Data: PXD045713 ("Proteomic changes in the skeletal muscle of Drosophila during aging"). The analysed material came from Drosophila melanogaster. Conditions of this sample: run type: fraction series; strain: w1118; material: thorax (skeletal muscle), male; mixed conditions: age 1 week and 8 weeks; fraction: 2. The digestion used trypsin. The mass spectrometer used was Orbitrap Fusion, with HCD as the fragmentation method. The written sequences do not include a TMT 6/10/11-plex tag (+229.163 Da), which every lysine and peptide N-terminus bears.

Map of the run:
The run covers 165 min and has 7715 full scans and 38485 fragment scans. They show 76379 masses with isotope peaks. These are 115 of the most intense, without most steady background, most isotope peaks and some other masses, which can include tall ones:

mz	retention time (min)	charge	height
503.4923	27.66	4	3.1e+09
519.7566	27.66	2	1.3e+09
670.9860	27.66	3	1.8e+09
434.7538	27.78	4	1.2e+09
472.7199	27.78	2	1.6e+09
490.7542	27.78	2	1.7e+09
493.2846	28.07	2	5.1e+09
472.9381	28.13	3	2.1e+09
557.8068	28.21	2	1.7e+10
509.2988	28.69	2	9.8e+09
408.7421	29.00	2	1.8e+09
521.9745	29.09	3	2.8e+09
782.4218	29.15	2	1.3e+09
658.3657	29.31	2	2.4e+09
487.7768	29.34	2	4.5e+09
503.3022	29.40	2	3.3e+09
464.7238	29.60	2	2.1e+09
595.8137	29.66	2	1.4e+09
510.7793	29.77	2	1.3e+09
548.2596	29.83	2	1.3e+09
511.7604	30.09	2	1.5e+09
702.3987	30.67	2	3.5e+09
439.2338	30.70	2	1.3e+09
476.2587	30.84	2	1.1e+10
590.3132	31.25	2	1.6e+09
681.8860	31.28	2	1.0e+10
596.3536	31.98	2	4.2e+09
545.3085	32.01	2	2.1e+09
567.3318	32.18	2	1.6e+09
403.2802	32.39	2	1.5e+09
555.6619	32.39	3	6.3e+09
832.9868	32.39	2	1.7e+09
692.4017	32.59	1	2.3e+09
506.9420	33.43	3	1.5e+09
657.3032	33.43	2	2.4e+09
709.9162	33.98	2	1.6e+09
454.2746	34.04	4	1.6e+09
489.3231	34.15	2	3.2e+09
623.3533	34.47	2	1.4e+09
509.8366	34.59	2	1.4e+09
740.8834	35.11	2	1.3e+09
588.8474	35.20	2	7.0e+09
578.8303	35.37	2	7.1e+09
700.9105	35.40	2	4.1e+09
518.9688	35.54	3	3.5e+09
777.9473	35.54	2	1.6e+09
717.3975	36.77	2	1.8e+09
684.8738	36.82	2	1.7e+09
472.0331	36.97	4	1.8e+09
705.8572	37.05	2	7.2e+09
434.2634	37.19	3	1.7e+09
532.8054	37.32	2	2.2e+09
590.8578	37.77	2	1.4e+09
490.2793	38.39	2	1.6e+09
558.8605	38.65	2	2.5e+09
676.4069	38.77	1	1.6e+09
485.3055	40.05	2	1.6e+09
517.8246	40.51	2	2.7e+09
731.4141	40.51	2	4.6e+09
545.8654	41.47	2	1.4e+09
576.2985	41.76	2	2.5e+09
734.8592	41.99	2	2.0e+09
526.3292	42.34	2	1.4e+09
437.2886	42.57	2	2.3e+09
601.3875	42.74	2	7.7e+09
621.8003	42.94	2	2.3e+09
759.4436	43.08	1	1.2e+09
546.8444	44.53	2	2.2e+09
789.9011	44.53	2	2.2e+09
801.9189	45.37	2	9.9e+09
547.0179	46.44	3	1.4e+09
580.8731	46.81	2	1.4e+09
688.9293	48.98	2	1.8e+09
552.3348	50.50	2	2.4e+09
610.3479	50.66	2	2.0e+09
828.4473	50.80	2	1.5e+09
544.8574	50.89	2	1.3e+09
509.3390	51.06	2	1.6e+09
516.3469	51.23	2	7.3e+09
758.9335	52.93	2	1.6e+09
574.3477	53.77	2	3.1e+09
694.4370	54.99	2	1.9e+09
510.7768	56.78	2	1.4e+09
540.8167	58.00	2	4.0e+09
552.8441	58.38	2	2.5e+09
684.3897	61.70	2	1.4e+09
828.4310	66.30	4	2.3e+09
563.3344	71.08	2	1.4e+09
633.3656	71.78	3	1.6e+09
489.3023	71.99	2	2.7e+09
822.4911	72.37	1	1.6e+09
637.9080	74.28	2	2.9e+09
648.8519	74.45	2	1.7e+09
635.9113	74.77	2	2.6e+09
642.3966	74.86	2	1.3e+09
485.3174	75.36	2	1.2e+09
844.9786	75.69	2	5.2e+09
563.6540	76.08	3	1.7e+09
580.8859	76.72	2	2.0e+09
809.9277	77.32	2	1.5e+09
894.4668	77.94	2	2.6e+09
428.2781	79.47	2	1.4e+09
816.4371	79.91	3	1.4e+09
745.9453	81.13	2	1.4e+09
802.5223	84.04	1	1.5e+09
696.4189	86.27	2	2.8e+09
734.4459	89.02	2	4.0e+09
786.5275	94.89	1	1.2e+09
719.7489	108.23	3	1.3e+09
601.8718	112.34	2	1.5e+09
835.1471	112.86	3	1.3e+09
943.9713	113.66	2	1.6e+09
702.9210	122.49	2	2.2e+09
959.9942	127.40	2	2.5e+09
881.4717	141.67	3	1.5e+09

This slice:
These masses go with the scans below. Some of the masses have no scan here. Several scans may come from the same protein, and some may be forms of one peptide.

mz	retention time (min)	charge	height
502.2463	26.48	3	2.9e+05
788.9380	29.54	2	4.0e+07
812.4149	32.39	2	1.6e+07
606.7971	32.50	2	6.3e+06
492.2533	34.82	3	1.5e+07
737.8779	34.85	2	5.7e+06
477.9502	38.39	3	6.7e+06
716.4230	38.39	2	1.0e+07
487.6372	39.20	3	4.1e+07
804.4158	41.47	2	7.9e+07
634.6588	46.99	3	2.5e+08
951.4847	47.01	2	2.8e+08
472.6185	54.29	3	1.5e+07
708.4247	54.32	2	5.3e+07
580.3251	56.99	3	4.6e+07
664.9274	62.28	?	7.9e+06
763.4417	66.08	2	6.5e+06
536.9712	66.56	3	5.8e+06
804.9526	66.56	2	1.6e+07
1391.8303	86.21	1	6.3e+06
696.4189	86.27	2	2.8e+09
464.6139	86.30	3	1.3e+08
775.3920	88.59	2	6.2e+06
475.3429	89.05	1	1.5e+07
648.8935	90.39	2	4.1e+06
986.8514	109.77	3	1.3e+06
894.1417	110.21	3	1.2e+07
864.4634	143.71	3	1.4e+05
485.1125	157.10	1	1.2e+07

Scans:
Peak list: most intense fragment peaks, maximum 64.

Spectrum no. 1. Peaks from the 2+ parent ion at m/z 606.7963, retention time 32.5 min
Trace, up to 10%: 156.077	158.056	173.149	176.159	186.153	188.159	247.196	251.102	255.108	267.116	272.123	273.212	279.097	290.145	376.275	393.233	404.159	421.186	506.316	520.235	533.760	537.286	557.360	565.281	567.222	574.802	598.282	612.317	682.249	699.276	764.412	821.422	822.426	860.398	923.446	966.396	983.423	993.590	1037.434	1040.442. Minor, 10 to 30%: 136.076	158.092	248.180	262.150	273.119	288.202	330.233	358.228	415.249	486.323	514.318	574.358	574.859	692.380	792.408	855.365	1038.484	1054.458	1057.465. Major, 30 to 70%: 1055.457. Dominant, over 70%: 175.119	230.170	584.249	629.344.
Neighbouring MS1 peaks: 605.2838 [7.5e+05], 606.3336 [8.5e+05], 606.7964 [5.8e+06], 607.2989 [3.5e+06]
Candidates, best first: {"QGVDYMDR": "confident"}
Fragment assignments:
- 629.344: b4
- 175.119: y1
- 584.249: y4
- 230.170: intact tag
- 792.408: b5
- 358.228: b1
- 136.076: imm(Y)
- 855.365: y7
- 273.119: y2-17
- 330.233: a1
- 158.092: y1-17
- 415.249: b2
- 514.318: b3
- 1038.484: b7
- 486.323: a3
- 764.412: a5
- 404.159: y3-17
- 923.446: b6
- 567.222: y4-17
- 699.276: y5
- 290.145: y2
- 272.123: int(GVD)
- 251.102: int(DY-28)
- 682.249: y5-17
- 421.186: y3
- 279.097: int(DY)
- 612.317: b4-17
- 598.282: p-17^2

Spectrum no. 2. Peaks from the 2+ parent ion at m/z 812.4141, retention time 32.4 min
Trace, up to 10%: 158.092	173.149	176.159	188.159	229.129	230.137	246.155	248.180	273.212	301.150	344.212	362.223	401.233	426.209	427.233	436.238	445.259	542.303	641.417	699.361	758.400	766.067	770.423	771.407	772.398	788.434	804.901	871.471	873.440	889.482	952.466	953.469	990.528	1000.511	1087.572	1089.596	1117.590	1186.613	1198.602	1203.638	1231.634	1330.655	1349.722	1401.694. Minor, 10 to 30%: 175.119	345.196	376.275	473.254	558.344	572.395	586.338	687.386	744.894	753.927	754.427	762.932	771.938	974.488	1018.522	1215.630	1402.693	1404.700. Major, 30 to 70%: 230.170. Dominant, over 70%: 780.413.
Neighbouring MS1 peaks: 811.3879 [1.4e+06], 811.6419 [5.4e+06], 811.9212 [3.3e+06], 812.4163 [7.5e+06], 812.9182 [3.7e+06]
Candidates, best first: {"DQITTTEVNM(+15.99)AR": "confident"}
Fragment assignments:
- 780.413: p-64^2
- 230.170: intact tag
- 473.254: b2
- 345.196: b1
- 974.488: y9-64
- 1018.522: b7
- 175.119: y1
- 586.338: b3
- 1215.630: y11-64
- 558.344: a3
- 687.386: b4
- 542.303: y5-64
- 445.259: a2
- 1117.590: b8
- 1087.572: y10-64
- 788.434: b5
- 246.155: y2
- 889.482: b6
- 771.407: b5-17
- 871.471: b6-18
- 873.440: y8-64
- 772.398: y7-64
- 1000.511: b7-18
- 1231.634: b9
- 158.092: y1-17
- 770.423: b5-18
- 229.129: y2-17
- 1203.638: a9
- 990.528: a7
- 1089.596: a8

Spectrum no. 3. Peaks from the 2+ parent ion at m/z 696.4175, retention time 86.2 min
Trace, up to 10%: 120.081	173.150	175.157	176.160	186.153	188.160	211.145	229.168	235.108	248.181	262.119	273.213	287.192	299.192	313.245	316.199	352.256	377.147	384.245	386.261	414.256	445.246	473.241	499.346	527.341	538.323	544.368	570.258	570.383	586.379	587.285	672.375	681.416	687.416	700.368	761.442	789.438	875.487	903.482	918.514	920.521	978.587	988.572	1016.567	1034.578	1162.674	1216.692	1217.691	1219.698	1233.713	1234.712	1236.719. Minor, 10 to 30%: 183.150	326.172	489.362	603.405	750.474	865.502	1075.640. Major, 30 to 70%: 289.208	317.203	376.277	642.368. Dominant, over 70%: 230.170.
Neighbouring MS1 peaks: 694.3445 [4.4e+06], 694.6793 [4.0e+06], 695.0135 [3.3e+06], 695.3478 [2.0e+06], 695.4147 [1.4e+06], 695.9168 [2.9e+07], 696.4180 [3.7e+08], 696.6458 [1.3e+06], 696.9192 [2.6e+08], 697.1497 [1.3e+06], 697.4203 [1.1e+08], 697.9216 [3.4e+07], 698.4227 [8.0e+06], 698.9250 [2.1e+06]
Candidates, best first: {"SPIDFNLK": "confident"}
Fragment assignments:
- 230.170: intact tag
- 317.203: b1
- 642.368: b4
- 376.277: y1
- 289.208: a1
- 750.474: y4
- 489.362: y2
- 1075.640: y7
- 603.405: y3
- 326.172: int(PID)
- 183.150: int(PI-28)
- 865.502: y5
- 527.341: b3
- 499.346: a3
- 903.482: b6
- 687.416: p-18^2
- 789.438: b5
- 1016.567: b7
- 538.323: y7^2
- 211.145: int(PI)
- 587.285: int(PIDFN)
- 978.587: y6
- 586.379: y3-17
- 473.241: int(PIDF)
- 988.572: a7
- 700.368: int(PIDFNL)
- 875.487: a6
- 414.256: b2
- 262.119: int(FN)
- 386.261: a2
- 761.442: a5
- 120.081: imm(F)
- 377.147: int(DFN)

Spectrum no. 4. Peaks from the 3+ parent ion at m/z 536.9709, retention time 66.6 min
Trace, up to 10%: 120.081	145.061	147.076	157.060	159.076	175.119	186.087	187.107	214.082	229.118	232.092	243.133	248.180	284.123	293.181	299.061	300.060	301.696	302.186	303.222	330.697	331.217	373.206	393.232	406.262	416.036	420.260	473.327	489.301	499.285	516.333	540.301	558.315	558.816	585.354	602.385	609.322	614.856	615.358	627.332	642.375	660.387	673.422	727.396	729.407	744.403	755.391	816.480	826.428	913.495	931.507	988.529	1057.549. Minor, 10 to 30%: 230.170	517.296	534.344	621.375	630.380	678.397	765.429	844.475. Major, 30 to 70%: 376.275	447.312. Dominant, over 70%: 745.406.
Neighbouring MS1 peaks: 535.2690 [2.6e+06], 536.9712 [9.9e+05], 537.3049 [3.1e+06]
Candidates, best first: {"TWIDVSGSSAK": "confident"}
Fragment assignments:
- 745.406: b4
- 376.275: y1
- 447.312: y2
- 517.296: b2
- 534.344: y3
- 678.397: y5
- 630.380: b3
- 230.170: intact tag
- 765.429: y6
- 844.475: b5
- 621.375: y4
- 331.217: b1
- 187.107: int(VS)
- 931.507: b6
- 214.082: int(SGS-18)
- 660.387: y5-18
- 145.061: int(SG)
- 602.385: a3
- 489.301: a2
- 229.118: int(ID)
- 988.529: b7
- 330.697: y5-18^2
- 727.396: b4-18
- 516.333: y3-18
- 816.480: a5
- 303.222: a1
- 499.285: b2-18
- 302.186: y4-18^2
- 1057.549: b8-18
- 159.076: int(SA)
- 913.495: b6-18
- 232.092: int(SGS)

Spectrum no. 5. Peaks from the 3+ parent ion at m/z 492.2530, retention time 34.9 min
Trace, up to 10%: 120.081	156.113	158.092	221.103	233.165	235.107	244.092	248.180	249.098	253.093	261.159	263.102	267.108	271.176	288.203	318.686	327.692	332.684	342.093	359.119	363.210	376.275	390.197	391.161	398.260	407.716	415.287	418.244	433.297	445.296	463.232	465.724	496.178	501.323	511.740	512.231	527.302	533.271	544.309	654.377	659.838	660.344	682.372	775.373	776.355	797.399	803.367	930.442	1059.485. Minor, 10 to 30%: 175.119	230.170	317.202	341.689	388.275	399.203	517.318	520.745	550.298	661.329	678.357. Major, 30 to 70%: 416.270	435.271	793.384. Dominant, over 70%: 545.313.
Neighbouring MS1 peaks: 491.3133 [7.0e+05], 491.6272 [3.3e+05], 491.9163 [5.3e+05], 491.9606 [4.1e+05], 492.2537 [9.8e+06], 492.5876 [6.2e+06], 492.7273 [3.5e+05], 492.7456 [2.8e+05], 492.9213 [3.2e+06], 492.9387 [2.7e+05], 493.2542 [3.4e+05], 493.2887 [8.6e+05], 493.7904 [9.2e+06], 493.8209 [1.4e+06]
Candidates, best first: {"SVEHDQDFLR": "confident"}
Fragment assignments:
- 545.313: b3
- 416.270: b2
- 793.384: y6
- 435.271: y3
- 678.357: y5
- 517.318: a3
- 175.119: y1
- 317.202: b1
- 341.689: b4^2
- 399.203: b5^2
- 520.745: b7^2
- 550.298: y4
- 661.329: y5-17
- 388.275: a2
- 230.170: intact tag
- 359.119: int(DQD)
- 271.176: y2-17
- 253.093: int(HD)
- 120.081: imm(F)
- 288.203: y2
- 465.724: y7^2
- 244.092: int(DQ)
- 930.442: y7
- 158.092: y1-17
- 660.344: y5-18
- 463.232: b6^2
- 797.399: b5
- 512.231: b7-17^2
- 682.372: b4
- 233.165: int(FL-28)
- 398.260: b2-18
- 776.355: y6-17
- 332.684: b4-18^2
- 418.244: y3-17
- 391.161: int(QDF)
- 249.098: int(EH-18)
- 263.102: int(DF)
- 511.740: b7-18^2
- 533.271: y4-17
- 267.108: int(EH)
- 496.178: int(HDQD)
- 235.107: int(DF-28)
- 654.377: a4
- 527.302: b3-18
- 390.197: b5-18^2
- 261.159: int(FL)
- 775.373: y6-18
- 1059.485: y8

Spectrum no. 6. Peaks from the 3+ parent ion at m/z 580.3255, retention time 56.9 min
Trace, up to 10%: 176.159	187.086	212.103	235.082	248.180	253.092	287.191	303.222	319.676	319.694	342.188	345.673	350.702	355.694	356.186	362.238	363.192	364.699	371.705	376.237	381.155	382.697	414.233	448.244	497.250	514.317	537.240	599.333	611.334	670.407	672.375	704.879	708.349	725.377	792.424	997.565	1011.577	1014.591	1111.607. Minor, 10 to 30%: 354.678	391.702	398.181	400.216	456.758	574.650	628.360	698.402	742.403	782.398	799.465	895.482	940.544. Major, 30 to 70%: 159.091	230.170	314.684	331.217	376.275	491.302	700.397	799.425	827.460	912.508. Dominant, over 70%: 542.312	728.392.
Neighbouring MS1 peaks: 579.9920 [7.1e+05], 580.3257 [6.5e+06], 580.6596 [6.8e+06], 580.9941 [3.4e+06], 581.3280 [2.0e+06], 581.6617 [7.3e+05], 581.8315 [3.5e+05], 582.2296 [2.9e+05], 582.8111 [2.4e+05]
Candidates, best first: {"TPNWVLGNHDK": "confident"}
Fragment assignments:
- 542.312: b3
- 728.392: b4
- 376.275: y1
- 491.302: y2
- 159.091: imm(W)
- 799.425: y5
- 827.460: b5
- 230.170: intact tag
- 700.397: a4
- 331.217: b1
- 912.508: y6
- 314.684: y3^2
- 628.360: y3
- 742.403: y4
- 782.398: y5-17
- 456.758: y6^2
- 391.702: y5-17^2
- 400.216: y5^2
- 398.181: int(PNW)
- 799.465: a5
- 940.544: b6
- 895.482: y6-17
- 574.650: p-17^3
- 212.103: int(PN)
- 303.222: a1
- 1111.607: b8
- 997.565: b7
- 448.244: y6-17^2
- 599.333: y8^2
- 514.317: a3
- 371.705: y4^2
- 363.192: y4-17^2
- 1011.577: y7
- 497.250: int(PNWV)
- 704.879: y10^2
- 253.092: int(HD)
- 725.377: y4-17
- 611.334: y3-17

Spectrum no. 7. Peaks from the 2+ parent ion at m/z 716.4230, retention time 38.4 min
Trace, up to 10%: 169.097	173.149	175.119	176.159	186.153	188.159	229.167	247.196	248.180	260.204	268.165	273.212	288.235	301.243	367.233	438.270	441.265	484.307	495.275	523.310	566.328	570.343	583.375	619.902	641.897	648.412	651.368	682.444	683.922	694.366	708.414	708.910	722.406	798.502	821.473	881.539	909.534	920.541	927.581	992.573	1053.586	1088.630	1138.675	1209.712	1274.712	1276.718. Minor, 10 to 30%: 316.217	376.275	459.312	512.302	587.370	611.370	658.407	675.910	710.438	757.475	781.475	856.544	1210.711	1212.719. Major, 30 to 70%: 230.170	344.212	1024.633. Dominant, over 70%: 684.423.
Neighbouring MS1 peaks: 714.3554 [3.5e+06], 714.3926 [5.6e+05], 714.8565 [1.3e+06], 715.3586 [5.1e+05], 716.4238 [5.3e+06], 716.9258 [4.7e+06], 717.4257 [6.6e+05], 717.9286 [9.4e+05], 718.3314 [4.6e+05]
Candidates, best first: {"NPAVVAQM(+15.99)K": "confident"}
Fragment assignments:
- 684.423: p-64^2
- 344.212: b1
- 230.170: intact tag
- 1024.633: y8-64
- 611.370: b4
- 658.407: y4-64
- 512.302: b3
- 316.217: a1
- 757.475: y5-64
- 710.438: b5
- 459.312: y2-64
- 376.275: y1
- 781.475: b6
- 587.370: y3-64
- 856.544: y6-64
- 583.375: a4
- 909.534: b7
- 484.307: a3
- 441.265: b2
- 268.165: int(PAV)
- 1088.630: y8
- 722.406: y4
- 682.444: a5
- 821.473: y5
- 927.581: y7-64
- 881.539: a7
- 651.368: y3
- 367.233: int(PAVV)
- 495.275: b3-17
- 438.270: int(PAVVA)
- 523.310: y2
- 992.573: b8-64
- 566.328: int(PAVVAQ)
- 920.541: y6

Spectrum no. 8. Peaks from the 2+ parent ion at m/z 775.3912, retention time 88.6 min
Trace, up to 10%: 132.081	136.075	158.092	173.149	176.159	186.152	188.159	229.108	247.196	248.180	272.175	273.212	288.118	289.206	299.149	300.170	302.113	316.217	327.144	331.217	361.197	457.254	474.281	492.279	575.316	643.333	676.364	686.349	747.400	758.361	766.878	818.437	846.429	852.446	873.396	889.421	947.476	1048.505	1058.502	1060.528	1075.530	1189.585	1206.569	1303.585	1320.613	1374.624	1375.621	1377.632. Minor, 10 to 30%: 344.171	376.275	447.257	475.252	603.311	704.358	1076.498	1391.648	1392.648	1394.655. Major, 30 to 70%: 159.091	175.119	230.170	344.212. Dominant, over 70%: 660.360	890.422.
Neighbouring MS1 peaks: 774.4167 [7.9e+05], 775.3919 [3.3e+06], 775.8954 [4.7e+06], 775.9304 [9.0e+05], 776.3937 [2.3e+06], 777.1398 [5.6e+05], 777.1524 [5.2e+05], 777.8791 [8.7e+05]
Candidates, best first: {"NMQTADWLWR": "confident"}
Fragment assignments:
- 660.360: y4
- 890.422: b6
- 230.170: intact tag
- 159.091: imm(W)
- 175.119: y1
- 344.212: b1
- 603.311: b3
- 344.171: y2-17
- 1076.498: b7
- 475.252: b2
- 704.358: b4
- 447.257: a2
- 1206.569: y9
- 316.217: a1
- 361.197: y2
- 1048.505: a7
- 1189.585: b8
- 947.476: y7
- 873.396: b6-17
- 1075.530: y8
- 158.092: y1-17
- 474.281: y3
- 300.170: int(WL)
- 766.878: p-17^2
- 272.175: int(WL-28)
- 575.316: a3
- 846.429: y6
- 643.333: y4-17
- 457.254: y3-17
- 302.113: int(DW)
- 676.364: a4
- 288.118: int(TAD)
- 686.349: b4-18

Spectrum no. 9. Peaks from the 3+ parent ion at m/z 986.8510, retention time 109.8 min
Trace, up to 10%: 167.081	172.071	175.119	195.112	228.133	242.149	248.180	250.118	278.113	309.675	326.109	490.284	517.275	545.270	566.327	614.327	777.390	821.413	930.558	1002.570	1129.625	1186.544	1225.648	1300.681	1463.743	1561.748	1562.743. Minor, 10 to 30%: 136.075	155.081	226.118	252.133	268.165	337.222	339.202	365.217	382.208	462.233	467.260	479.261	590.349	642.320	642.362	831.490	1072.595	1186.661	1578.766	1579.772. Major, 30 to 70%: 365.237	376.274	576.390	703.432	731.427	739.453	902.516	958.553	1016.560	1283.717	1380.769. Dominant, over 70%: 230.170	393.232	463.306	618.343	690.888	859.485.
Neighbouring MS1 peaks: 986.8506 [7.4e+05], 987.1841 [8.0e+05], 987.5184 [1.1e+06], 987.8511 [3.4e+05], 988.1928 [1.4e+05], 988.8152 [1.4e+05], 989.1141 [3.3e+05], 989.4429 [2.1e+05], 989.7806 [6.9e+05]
Candidates, best first: {"YPQIQVNGGNYDPPGLNYYLSK": "confident"}
Fragment assignments:
- 230.170: intact tag
- 690.888: y10^2
- 618.343: b3
- 393.232: b1
- 859.485: b5
- 463.306: y2
- 739.453: y4
- 576.390: y3
- 731.427: b4
- 376.274: y1
- 1380.769: y10
- 1283.717: y9
- 958.553: b6
- 1016.560: y6
- 902.516: y5
- 703.432: a4
- 365.237: a1
- 136.075: imm(Y)
- 1579.772: b12 iso1
- 252.133: int(PPG)
- 226.118: int(PQ)
- 382.208: int(PGLN)
- 1578.766: b12
- 590.349: a3
- 642.362: y9^2
- 467.260: int(PQIQ)
- 479.261: int(PPGLN)
- 1072.595: b7
- 155.081: int(PG)
- 642.320: int(PPGLNY)
- 831.490: a5
- 268.165: int(PGL)
- 339.202: int(PQI)
- 365.217: int(PPGL)
- 172.071: int(NG)
- 1129.625: b8
- 1300.681: b10
- 545.270: int(PGLNY)
- 566.327: int(PQIQV)
- 250.118: int(NY-28)
- 228.133: int(QV)
- 1562.743: b12-17 iso1
- 242.149: int(QI)
- 278.113: int(NY)
- 490.284: b2
- 821.413: y12-17^2
- 1561.748: b12-17
- 930.558: a6
- 195.112: int(PP)
- 1463.743: b11

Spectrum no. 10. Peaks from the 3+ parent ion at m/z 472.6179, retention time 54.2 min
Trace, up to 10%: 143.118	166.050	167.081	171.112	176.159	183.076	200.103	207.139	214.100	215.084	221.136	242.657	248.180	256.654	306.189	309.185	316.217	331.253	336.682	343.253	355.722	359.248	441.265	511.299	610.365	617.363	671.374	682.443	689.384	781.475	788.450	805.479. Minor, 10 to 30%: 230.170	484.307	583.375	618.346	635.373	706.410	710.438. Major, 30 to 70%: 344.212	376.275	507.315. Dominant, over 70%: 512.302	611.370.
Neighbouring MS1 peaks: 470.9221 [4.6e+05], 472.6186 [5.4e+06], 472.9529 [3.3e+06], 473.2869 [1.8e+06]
Against scan 7, this peptide measures about 16.00 Da lighter. The peaks in common include scan 7's b1, b2, b3, b4, b5, b6 and y1. Moved by the same mass: that scan's y2 to 507.315, y3 to 635.373, y4 to 706.410, y5 to 805.479.
Candidates, best first: {"NPAVVAQMK": "confident"}
Fragment assignments:
- 611.370: b4
- 512.302: b3
- 344.212: b1
- 376.275: y1
- 507.315: y2
- 710.438: b5
- 635.373: y3
- 706.410: y4
- 618.346: y3-17
- 230.170: intact tag
- 583.375: a4
- 484.307: a3
- 441.265: b2
- 781.475: b6
- 200.103: int(AQ)
- 689.384: y4-17
- 805.479: y5
- 316.217: a1
- 171.112: int(AV)
- 617.363: y3-18
- 682.443: a5
- 143.118: int(AV-28)
- 788.450: y5-17
- 359.248: y1-17

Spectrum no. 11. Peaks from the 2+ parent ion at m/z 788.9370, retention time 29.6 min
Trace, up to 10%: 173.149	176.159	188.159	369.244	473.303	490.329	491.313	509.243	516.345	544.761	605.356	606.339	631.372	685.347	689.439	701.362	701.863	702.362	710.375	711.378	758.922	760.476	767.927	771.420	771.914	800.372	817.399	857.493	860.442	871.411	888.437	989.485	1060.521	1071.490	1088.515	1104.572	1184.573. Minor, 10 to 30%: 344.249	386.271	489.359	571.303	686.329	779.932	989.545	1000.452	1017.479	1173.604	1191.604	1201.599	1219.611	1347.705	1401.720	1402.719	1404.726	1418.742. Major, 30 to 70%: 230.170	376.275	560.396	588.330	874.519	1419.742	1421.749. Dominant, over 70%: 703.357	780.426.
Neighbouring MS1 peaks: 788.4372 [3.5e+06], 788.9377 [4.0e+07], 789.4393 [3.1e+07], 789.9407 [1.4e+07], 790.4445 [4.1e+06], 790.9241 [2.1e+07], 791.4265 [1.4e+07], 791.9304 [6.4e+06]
Candidates, best first: {"RSDDNAEALK": "confident"}
Fragment assignments:
- 780.426: p-17^2
- 703.357: b4
- 230.170: intact tag
- 376.275: y1
- 874.519: y6
- 588.330: b3
- 560.396: y3
- 779.932: p-18^2
- 1017.479: b7
- 686.329: b4-17
- 989.545: y7
- 386.271: b1
- 489.359: y2
- 1173.604: y9-18
- 571.303: b3-17
- 1191.604: y9
- 1000.452: b7-17
- 1201.599: b9
- 1088.515: b8
- 760.476: y5
- 989.485: a7
- 689.439: y4
- 1071.490: b8-17
- 817.399: b5
- 857.493: y6-17
- 800.372: b5-17
- 1184.573: b9-17
- 871.411: b6-17
- 860.442: a6
- 509.243: b7^2
- 1060.521: a8
- 544.761: b8^2
- 473.303: b2
- 1104.572: y8
- 685.347: b4-18
- 888.437: b6

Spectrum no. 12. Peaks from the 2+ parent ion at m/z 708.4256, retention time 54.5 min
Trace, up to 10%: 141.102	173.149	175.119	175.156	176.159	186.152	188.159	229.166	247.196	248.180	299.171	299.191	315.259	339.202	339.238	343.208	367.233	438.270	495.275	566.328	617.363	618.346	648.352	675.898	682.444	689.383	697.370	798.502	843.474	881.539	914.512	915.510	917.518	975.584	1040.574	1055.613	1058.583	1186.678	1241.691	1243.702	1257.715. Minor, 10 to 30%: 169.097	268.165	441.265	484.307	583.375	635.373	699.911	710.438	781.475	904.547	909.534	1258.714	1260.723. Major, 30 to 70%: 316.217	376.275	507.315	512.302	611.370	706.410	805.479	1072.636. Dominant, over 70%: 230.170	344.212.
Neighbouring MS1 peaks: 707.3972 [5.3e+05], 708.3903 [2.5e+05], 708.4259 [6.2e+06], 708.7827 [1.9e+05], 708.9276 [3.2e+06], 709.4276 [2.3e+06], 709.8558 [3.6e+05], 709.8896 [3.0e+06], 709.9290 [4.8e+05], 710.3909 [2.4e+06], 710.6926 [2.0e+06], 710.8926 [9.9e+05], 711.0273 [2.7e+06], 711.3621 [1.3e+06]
The same neutral mass as scan 10, at another charge and at about the same time. Shared peaks include that scan's b4, b5, b6, y1, y2, y3, y4 and y5.
Candidates, best first: {"NPAVVAQMK": "confident"}
Fragment assignments:
- 230.170: intact tag
- 344.212: b1
- 1072.636: y8
- 706.410: y4
- 611.370: b4
- 805.479: y5
- 512.302: b3
- 316.217: a1
- 376.275: y1
- 507.315: y2
- 710.438: b5
- 635.373: y3
- 904.547: y6
- 781.475: b6
- 268.165: int(PAV)
- 909.534: b7
- 699.911: p-17^2
- 583.375: a4
- 169.097: int(PA)
- 484.307: a3
- 441.265: b2
- 975.584: y7
- 618.346: y3-17
- 367.233: int(PAVV)
- 566.328: int(PAVVAQ)
- 1040.574: b8
- 495.275: b3-17
- 438.270: int(PAVVA)
- 682.444: a5
- 141.102: int(PA-28)
- 617.363: y3-18
- 881.539: a7
- 1055.613: y8-17
- 299.171: int(VAQ)
- 689.383: y4-17

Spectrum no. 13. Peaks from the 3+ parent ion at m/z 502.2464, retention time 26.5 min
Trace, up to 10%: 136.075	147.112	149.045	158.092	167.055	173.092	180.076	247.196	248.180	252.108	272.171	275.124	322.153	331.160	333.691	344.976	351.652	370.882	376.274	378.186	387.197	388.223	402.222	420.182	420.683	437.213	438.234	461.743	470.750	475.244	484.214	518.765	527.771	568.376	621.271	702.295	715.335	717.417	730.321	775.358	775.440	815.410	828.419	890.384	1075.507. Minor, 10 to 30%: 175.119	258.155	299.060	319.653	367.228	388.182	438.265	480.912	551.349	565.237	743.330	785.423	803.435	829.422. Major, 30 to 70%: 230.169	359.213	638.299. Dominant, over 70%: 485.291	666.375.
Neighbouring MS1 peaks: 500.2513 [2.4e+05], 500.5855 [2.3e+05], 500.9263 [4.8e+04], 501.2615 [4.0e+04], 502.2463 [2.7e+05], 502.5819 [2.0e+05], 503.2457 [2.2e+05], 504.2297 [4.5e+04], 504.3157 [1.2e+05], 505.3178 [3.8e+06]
Candidates, best first: {"HAIDHHNEM(+15.99)R": "confident"}
Fragment assignments:
- 666.375: b4
- 638.299: y5-64
- 230.169: intact tag
- 438.265: b2
- 319.653: y5-64^2
- 367.228: b1
- 258.155: y2-64
- 803.435: b5
- 175.119: y1
- 388.182: y6-64^2
- 551.349: b3
- 565.237: y4
- 480.912: p-64^3
- 785.423: b5-18
- 775.440: a5
- 351.652: y5^2
- 387.197: y3-64
- 158.092: y1-17
- 333.691: b4^2
- 775.358: y6-64
- 527.771: b7^2
- 890.384: y7-64
- 402.222: b5^2
- 702.295: y5
- 470.750: b6^2
- 322.153: y2
- 420.182: y6^2
- 518.765: b7-18^2
- 461.743: b6-18^2
- 437.213: int(AIDH)

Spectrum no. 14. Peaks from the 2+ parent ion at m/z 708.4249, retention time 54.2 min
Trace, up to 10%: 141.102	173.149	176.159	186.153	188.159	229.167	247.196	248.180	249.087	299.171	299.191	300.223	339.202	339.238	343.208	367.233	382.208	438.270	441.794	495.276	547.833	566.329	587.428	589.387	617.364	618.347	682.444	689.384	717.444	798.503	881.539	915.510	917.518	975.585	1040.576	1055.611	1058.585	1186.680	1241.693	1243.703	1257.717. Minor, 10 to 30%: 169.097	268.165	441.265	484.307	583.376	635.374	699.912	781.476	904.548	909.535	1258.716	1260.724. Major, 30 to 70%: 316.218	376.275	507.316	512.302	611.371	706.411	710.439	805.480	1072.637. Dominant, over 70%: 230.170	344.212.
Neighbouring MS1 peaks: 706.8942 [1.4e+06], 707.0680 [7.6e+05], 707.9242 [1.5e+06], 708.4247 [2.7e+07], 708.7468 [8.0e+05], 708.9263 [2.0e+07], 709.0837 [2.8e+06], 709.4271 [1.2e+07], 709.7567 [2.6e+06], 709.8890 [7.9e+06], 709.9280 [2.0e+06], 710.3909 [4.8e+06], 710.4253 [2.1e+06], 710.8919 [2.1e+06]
Same precursor as scan 12 and at about the same time. The peaks in common include that scan's y1, y2, y3, y4, y5, y6, y7 and y8.
Candidates, best first: {"NPAVVAQMK": "confident"}
Fragment assignments:
- 344.212: b1
- 230.170: intact tag
- 1072.637: y8
- 706.411: y4
- 611.371: b4
- 512.302: b3
- 805.480: y5
- 376.275: y1
- 316.218: a1
- 507.316: y2
- 710.439: b5
- 635.374: y3
- 904.548: y6
- 781.476: b6
- 268.165: int(PAV)
- 699.912: p-17^2
- 909.535: b7
- 583.376: a4
- 484.307: a3
- 441.265: b2
- 169.097: int(PA)
- 975.585: y7
- 367.233: int(PAVV)
- 618.347: y3-17
- 566.329: int(PAVVAQ)
- 438.270: int(PAVVA)
- 495.276: b3-17
- 1040.576: b8
- 682.444: a5
- 299.171: int(VAQ)
- 1055.611: y8-17
- 617.364: y3-18
- 689.384: y4-17
- 881.539: a7
- 141.102: int(PA-28)

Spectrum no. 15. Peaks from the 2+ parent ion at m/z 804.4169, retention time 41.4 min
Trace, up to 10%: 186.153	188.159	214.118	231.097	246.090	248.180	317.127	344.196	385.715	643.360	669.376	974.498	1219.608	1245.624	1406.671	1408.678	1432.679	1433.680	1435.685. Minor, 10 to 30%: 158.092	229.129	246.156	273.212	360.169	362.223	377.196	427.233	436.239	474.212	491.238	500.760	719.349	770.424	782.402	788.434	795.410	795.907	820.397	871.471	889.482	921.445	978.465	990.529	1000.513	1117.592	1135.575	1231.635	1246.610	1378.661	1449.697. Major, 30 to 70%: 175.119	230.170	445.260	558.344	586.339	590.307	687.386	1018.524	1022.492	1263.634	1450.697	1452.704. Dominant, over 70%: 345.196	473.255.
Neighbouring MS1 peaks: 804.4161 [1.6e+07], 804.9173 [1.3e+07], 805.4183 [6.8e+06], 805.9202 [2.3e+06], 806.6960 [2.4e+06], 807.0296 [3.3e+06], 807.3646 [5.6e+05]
Compared with scan 2, this peptide measures about 15.99 Da lighter. The peaks in common include that scan's b4, b5, b6, b7, b8, b9, y1 and y2.
Candidates, best first: {"DQITTTEVNMAR": "confident"}
Fragment assignments:
- 345.196: b1
- 473.255: b2
- 175.119: y1
- 1018.524: b7
- 1022.492: y9
- 586.339: b3
- 1263.634: y11
- 230.170: intact tag
- 590.307: y5
- 687.386: b4
- 445.260: a2
- 558.344: a3
- 1135.575: y10
- 788.434: b5
- 921.445: y8
- 889.482: b6
- 1117.592: b8
- 1231.635: b9
- 795.907: p-17^2
- 474.212: y4-17
- 871.471: b6-18
- 820.397: y7
- 795.410: p-18^2
- 229.129: y2-17
- 1246.610: y11-17
- 1000.513: b7-18
- 719.349: y6
- 491.238: y4
- 770.424: b5-18
- 158.092: y1-17
- 246.156: y2
- 360.169: y3-17
- 377.196: y3
- 990.529: a7
- 669.376: b4-18
- 246.090: int(NM)
- 214.118: int(VN)
- 1245.624: y11-18
- 231.097: int(TE)
- 317.127: int(NMA)

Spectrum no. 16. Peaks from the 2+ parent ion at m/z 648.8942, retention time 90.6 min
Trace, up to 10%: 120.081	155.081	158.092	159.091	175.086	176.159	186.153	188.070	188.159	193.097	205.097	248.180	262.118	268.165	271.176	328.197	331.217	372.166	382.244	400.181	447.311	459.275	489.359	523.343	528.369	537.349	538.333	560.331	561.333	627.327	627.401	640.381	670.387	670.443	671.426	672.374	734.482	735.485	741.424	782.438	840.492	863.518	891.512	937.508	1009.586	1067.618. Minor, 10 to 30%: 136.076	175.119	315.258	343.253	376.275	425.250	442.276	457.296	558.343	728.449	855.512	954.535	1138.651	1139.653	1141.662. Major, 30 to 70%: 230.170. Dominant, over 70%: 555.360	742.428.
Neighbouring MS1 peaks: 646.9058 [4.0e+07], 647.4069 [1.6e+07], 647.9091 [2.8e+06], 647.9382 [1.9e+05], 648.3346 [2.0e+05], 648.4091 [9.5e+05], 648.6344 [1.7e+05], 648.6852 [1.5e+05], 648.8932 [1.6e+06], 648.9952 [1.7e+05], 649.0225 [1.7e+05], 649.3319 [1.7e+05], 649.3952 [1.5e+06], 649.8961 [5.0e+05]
Candidates, best first: {"INVADIPGLR": "confident"}
Fragment assignments:
- 555.360: y5
- 742.428: b5
- 230.170: intact tag
- 425.250: y4-17
- 175.119: y1
- 954.535: y9
- 343.253: b1
- 855.512: b6
- 315.258: a1
- 442.276: y4
- 457.296: b2
- 741.424: y7
- 627.401: b4
- 528.369: a3
- 1009.586: b8
- 268.165: int(IPG)
- 155.081: int(PG)
- 840.492: y8
- 538.333: y5-17
- 640.381: p-17^2
- 158.092: y1-17
- 670.387: y6
- 400.181: int(NVAD)
- 937.508: y9-17
- 271.176: y2-17
- 328.197: y3-17

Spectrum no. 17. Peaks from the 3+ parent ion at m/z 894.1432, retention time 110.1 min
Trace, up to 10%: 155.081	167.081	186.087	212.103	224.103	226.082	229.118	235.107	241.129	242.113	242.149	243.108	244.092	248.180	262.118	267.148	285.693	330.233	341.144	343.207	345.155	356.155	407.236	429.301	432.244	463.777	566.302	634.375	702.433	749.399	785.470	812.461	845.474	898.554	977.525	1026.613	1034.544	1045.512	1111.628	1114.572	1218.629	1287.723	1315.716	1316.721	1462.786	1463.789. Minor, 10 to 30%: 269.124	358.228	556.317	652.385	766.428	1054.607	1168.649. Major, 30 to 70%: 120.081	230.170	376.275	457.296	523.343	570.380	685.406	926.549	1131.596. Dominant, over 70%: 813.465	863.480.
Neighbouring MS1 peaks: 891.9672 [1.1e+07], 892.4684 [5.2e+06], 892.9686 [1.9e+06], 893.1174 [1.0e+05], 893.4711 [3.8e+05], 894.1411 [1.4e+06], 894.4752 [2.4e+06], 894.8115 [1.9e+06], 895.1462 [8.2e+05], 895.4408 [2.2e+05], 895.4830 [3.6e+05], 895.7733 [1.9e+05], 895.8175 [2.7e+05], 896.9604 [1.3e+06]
Candidates, best first: {"QVIDQIQGGFFSPGNPNEFK": "confident"}
Fragment assignments:
- 813.465: b5
- 863.480: y5
- 685.406: b4
- 926.549: b6
- 457.296: b2
- 1131.596: y8
- 120.081: imm(F)
- 523.343: y2
- 376.275: y1
- 570.380: b3
- 230.170: intact tag
- 358.228: b1
- 269.124: int(PGN)
- 652.385: y3
- 1054.607: b7
- 1168.649: b9
- 766.428: y4
- 785.470: a5
- 1218.629: y9
- 1034.544: y7
- 244.092: int(DQ)
- 212.103: int(NP)
- 155.081: int(PG)
- 898.554: a6
- 432.244: y5^2
- 243.108: int(QGG)
- 634.375: y3-18
- 566.302: y8^2
- 1316.721: b10 iso1
- 186.087: int(QG)
- 1111.628: b8
- 341.144: int(PNE)
- 1315.716: b10
- 429.301: a2
- 977.525: y6
- 235.107: int(FS)
- 356.155: int(SPGN)
- 330.233: a1
- 1287.723: a10
- 845.474: y5-18
- 224.103: int(SPG-18)
- 749.399: y4-17
- 242.149: int(QI)
- 262.118: int(GGF)
- 1114.572: y8-17
- 242.113: int(SPG)
- 1026.613: a7
- 229.118: int(ID)
- 1463.789: b11 iso1
- 1462.786: b11

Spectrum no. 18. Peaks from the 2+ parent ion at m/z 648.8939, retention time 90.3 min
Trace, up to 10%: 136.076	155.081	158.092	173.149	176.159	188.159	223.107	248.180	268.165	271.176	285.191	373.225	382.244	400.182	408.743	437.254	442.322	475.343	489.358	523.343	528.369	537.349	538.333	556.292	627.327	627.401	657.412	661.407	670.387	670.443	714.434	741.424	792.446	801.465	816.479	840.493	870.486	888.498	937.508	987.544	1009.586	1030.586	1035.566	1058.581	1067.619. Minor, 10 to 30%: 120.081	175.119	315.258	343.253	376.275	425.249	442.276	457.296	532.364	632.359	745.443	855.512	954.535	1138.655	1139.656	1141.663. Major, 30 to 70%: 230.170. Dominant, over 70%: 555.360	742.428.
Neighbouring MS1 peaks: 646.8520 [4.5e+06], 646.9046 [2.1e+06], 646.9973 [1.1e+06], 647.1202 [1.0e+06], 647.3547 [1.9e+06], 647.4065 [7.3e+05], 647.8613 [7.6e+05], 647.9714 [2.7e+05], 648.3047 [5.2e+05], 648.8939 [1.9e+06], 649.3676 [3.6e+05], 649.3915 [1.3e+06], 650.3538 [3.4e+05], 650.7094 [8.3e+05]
Same precursor as scan 16 and at about the same time. Shared peaks include that scan's b8, y1, y4, y5, y6, y7, y8 and y9.
Candidates, best first: {"INVADIPGLR": "confident"}
Fragment assignments:
- 742.428: b5
- 555.360: y5
- 230.170: intact tag
- 175.119: y1
- 425.249: y4-17
- 343.253: b1
- 954.535: y9
- 442.276: y4
- 315.258: a1
- 457.296: b2
- 855.512: b6
- 741.424: y7
- 528.369: a3
- 627.401: b4
- 268.165: int(IPG)
- 1009.586: b8
- 538.333: y5-17
- 155.081: int(PG)
- 158.092: y1-17
- 670.387: y6
- 840.493: y8
- 714.434: a5
- 400.182: int(NVAD)
- 271.176: y2-17
- 937.508: y9-17

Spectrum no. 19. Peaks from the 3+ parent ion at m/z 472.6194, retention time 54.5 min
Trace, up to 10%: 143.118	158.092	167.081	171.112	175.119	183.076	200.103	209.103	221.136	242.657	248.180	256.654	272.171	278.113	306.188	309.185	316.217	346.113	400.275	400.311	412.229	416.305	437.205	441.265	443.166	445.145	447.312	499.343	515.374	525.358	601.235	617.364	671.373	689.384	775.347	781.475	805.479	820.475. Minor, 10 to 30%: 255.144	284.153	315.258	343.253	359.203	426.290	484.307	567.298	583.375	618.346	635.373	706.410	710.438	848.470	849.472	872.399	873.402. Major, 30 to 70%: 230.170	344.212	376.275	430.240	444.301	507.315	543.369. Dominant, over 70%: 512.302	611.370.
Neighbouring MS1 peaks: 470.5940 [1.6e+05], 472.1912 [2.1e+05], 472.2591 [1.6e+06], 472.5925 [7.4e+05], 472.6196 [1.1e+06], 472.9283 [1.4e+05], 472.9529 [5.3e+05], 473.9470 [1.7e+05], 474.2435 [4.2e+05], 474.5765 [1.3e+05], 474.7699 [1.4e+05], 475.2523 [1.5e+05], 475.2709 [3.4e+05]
The same neutral mass as scan 12, in a different charge state and at about the same time. Shared peaks include that scan's b4, b5, b6, y1, y2, y3, y4 and y5.
Candidates, best first: {"NPAVVAQMK": "confident"}
Fragment assignments:
- 611.370: b4
- 512.302: b3
- 376.275: y1
- 507.315: y2
- 344.212: b1
- 230.170: intact tag
- 635.373: y3
- 710.438: b5
- 706.410: y4
- 618.346: y3-17
- 583.375: a4
- 484.307: a3
- 441.265: b2
- 781.475: b6
- 200.103: int(AQ)
- 689.384: y4-17
- 805.479: y5
- 617.364: y3-18
- 143.118: int(AV-28)
- 171.112: int(AV)
- 316.217: a1

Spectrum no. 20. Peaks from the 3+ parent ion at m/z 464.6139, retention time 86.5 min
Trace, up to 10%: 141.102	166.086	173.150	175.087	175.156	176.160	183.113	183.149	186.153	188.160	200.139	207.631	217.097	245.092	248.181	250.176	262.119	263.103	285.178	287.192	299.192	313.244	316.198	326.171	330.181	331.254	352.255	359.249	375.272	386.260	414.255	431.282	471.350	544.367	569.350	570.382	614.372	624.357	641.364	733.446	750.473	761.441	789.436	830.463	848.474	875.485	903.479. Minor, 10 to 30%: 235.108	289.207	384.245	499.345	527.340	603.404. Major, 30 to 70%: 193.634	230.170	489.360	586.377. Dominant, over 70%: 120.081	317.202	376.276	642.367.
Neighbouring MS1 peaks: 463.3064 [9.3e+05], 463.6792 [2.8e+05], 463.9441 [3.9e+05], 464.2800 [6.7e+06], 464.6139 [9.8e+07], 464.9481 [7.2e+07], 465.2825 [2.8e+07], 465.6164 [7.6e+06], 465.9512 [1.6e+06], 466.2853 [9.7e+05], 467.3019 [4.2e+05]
Same neutral mass as scan 3, at another charge and at about the same time. The peaks in common include scan 3's b3, b4, b5, b6, y1, y2, y3 and y4.
Candidates, best first: {"SPIDFNLK": "confident"}
Fragment assignments:
- 642.367: b4
- 376.276: y1
- 317.202: b1
- 120.081: imm(F)
- 230.170: intact tag
- 489.360: y2
- 586.377: y3-17
- 527.340: b3
- 603.404: y3
- 499.345: a3
- 235.108: int(DF-28)
- 289.207: a1
- 789.436: b5
- 733.446: y4-17
- 903.479: b6
- 262.119: int(FN)
- 848.474: y5-17
- 414.255: b2
- 614.372: a4
- 326.171: int(PID)
- 761.441: a5
- 359.249: y1-17
- 386.260: a2
- 875.485: a6
- 750.473: y4
- 624.357: b4-18
- 263.103: int(DF)
- 471.350: y2-18

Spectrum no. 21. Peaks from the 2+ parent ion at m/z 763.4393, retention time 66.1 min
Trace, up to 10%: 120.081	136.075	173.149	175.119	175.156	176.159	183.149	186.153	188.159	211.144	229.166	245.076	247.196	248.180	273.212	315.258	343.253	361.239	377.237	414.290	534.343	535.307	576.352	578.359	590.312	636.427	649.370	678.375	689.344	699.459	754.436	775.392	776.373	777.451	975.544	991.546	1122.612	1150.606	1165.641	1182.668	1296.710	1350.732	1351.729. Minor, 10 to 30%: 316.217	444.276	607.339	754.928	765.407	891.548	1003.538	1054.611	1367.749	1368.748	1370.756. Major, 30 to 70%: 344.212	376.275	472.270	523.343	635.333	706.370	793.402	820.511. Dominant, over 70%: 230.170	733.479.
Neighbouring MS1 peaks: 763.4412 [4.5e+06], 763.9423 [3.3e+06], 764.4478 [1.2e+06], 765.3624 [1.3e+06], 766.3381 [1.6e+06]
Candidates, best first: {"NQYASPIFK": "confident"}
Fragment assignments:
- 230.170: intact tag
- 733.479: y4
- 793.402: b5
- 472.270: b2
- 376.275: y1
- 523.343: y2
- 706.370: b4
- 635.333: b3
- 344.212: b1
- 820.511: y5
- 891.548: y6
- 607.339: a3
- 444.276: a2
- 754.928: p-17^2
- 1003.538: b7
- 765.407: a5
- 1054.611: y7
- 316.217: a1
- 678.375: a4
- 775.392: b5-18
- 975.544: a7
- 1150.606: b8
- 1182.668: y8
- 636.427: y3
- 120.081: imm(F)
- 754.436: p-18^2
- 689.344: b4-17
- 136.075: imm(Y)
- 183.149: int(PI-28)
- 776.373: b5-17
- 211.144: int(PI)
- 1165.641: y8-17
- 1122.612: a8

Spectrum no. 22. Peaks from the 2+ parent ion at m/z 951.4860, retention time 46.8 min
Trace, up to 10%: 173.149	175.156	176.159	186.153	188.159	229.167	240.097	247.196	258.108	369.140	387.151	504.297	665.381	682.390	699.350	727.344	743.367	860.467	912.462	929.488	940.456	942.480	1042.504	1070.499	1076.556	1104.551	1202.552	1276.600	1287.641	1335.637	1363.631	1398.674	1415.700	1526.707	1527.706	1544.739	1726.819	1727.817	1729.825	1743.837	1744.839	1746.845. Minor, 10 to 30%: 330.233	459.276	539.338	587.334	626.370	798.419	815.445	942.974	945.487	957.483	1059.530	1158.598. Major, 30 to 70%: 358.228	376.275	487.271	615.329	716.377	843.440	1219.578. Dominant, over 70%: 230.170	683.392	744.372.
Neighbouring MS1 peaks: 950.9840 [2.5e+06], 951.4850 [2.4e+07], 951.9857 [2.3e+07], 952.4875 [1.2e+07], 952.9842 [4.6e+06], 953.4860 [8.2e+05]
Candidates, best first: {"QEQEVNFDGSYK": "confident"}
Fragment assignments:
- 230.170: intact tag
- 683.392: y4
- 744.372: b4
- 487.271: b2
- 358.228: b1
- 376.275: y1
- 615.329: b3
- 843.440: b5
- 1219.578: b8
- 716.377: a4
- 957.483: b6
- 1059.530: y7
- 330.233: a1
- 539.338: y2
- 798.419: y5
- 945.487: y6
- 459.276: a2
- 942.974: p-17^2
- 1158.598: y8
- 587.334: a3
- 815.445: a5
- 626.370: y3
- 1104.551: b7
- 1202.552: b8-17
- 1287.641: y9
- 929.488: a6
- 942.480: p-18^2
- 1544.739: y11
- 1363.631: b10
- 665.381: y4-18
- 1076.556: a7
- 1042.504: y7-17
- 1276.600: b9
- 1415.700: y10
- 727.344: b4-17
- 240.097: int(EQ-18)
- 369.140: int(EQE-18)
- 258.108: int(EQ)
- 940.456: b6-17
- 1398.674: y10-17
- 1335.637: a10
- 387.151: int(EQE)
- 1527.706: y11-17
- 699.350: y10-18^2
- 1526.707: b11

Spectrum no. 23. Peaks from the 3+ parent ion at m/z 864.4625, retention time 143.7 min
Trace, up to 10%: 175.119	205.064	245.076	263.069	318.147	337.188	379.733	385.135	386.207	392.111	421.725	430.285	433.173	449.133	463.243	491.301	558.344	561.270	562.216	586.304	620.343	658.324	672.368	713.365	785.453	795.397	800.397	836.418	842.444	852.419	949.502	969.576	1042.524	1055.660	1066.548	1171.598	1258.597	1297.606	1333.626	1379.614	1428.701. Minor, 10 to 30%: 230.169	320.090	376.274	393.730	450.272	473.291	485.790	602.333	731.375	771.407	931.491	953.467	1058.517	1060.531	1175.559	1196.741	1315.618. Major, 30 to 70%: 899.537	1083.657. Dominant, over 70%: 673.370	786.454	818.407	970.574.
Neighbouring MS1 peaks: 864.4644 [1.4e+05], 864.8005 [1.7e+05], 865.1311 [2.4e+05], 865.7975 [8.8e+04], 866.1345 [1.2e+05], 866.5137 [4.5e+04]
Candidates, best first: {"TDDPIATDLIGALLTGPSVYSSR": "fairly confident"}
Fragment assignments:
- 230.169: intact tag
- 1058.517: b8
- 771.407: b5
- 953.467: y9
- 852.419: y8
- 561.270: b3
- 1171.598: b9
- 795.397: y7
- 658.324: b4
- 1066.548: y10
- 842.444: b6
- 175.119: y1
Probable co-eluting peptide: SLQDIIAILGM(+15.99)DELSEEDK/3 at m/z 865.13, with y1 376.274, b2 430.285, y2 491.301, b3 558.344, y3 620.343, b4 673.370, b5 786.454, y5 836.418, b6 899.537, y6 949.502, b7 970.574, b8 1083.657, b9 1196.741

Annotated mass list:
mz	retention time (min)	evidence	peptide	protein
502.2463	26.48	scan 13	HAIDHHNEM(+15.99)R	trio
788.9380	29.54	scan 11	RSDDNAEALK	Ak2
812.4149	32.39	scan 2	DQITTTEVNM(+15.99)AR	mgr
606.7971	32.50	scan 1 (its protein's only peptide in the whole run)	QGVDYMDR	SD08189p (Q9VB24) (rests on one peptide)
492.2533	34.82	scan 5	SVEHDQDFLR	mgr
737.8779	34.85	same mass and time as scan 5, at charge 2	SVEHDQDFLR	mgr
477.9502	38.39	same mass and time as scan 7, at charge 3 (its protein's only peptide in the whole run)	NPAVVAQM(+15.99)K	Mal-A6 (rests on one peptide)
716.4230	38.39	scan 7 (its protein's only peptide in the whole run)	NPAVVAQM(+15.99)K	Mal-A6 (rests on one peptide)
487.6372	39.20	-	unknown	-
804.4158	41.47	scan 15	DQITTTEVNMAR	mgr
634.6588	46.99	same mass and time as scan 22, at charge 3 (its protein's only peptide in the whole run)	QEQEVNFDGSYK	Cpr49Aa (rests on one peptide)
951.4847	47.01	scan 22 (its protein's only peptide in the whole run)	QEQEVNFDGSYK	Cpr49Aa (rests on one peptide)
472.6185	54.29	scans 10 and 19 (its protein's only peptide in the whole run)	NPAVVAQMK	Mal-A6 (rests on one peptide)
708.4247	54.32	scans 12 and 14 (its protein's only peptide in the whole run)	NPAVVAQMK	Mal-A6 (rests on one peptide)
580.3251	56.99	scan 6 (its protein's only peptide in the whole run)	TPNWVLGNHDK	alpha-glucosidase (E0R939) (rests on one peptide)
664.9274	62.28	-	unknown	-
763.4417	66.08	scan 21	NQYASPIFK	trio
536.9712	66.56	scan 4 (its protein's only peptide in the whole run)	TWIDVSGSSAK	Sec61alpha (rests on one peptide)
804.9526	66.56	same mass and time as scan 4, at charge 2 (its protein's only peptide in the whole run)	TWIDVSGSSAK	Sec61alpha (rests on one peptide)
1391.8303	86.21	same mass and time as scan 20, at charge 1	SPIDFNLK	Glyp
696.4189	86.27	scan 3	SPIDFNLK	Glyp
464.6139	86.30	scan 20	SPIDFNLK	Glyp
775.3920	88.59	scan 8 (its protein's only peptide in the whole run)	NMQTADWLWR	RE73495p (B3DNM5) (rests on one peptide)
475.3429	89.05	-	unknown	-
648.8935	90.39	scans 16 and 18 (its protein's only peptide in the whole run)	INVADIPGLR	LD33689p (Q7K4L9) (rests on one peptide)
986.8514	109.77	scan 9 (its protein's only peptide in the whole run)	YPQIQVNGGNYDPPGLNYYLSK	SelT (rests on one peptide)
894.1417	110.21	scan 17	QVIDQIQGGFFSPGNPNEFK	Glyp
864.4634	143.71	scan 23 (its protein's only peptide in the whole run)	TDDPIATDLIGALLTGPSVYSSR	Pde8 (rests on one peptide)
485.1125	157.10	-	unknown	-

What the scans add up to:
- Scans 2, 5 and 15: 2 peptides of Prefoldin subunit 3 (mgr, Q9VGP6). These scans cover residues 152-173 of its 194 residues.
- Scans 3, 17 and 20: 2 peptides of Glycogen phosphorylase (Glyp, Q9XTL9). These scans cover residues 249-256 and 741-760 of its 844 residues.
- Scans 13 and 21: 2 peptides of Trio (trio, Q7KY09). These scans cover residues 201-210 and 2181-2189 of its 2263 residues.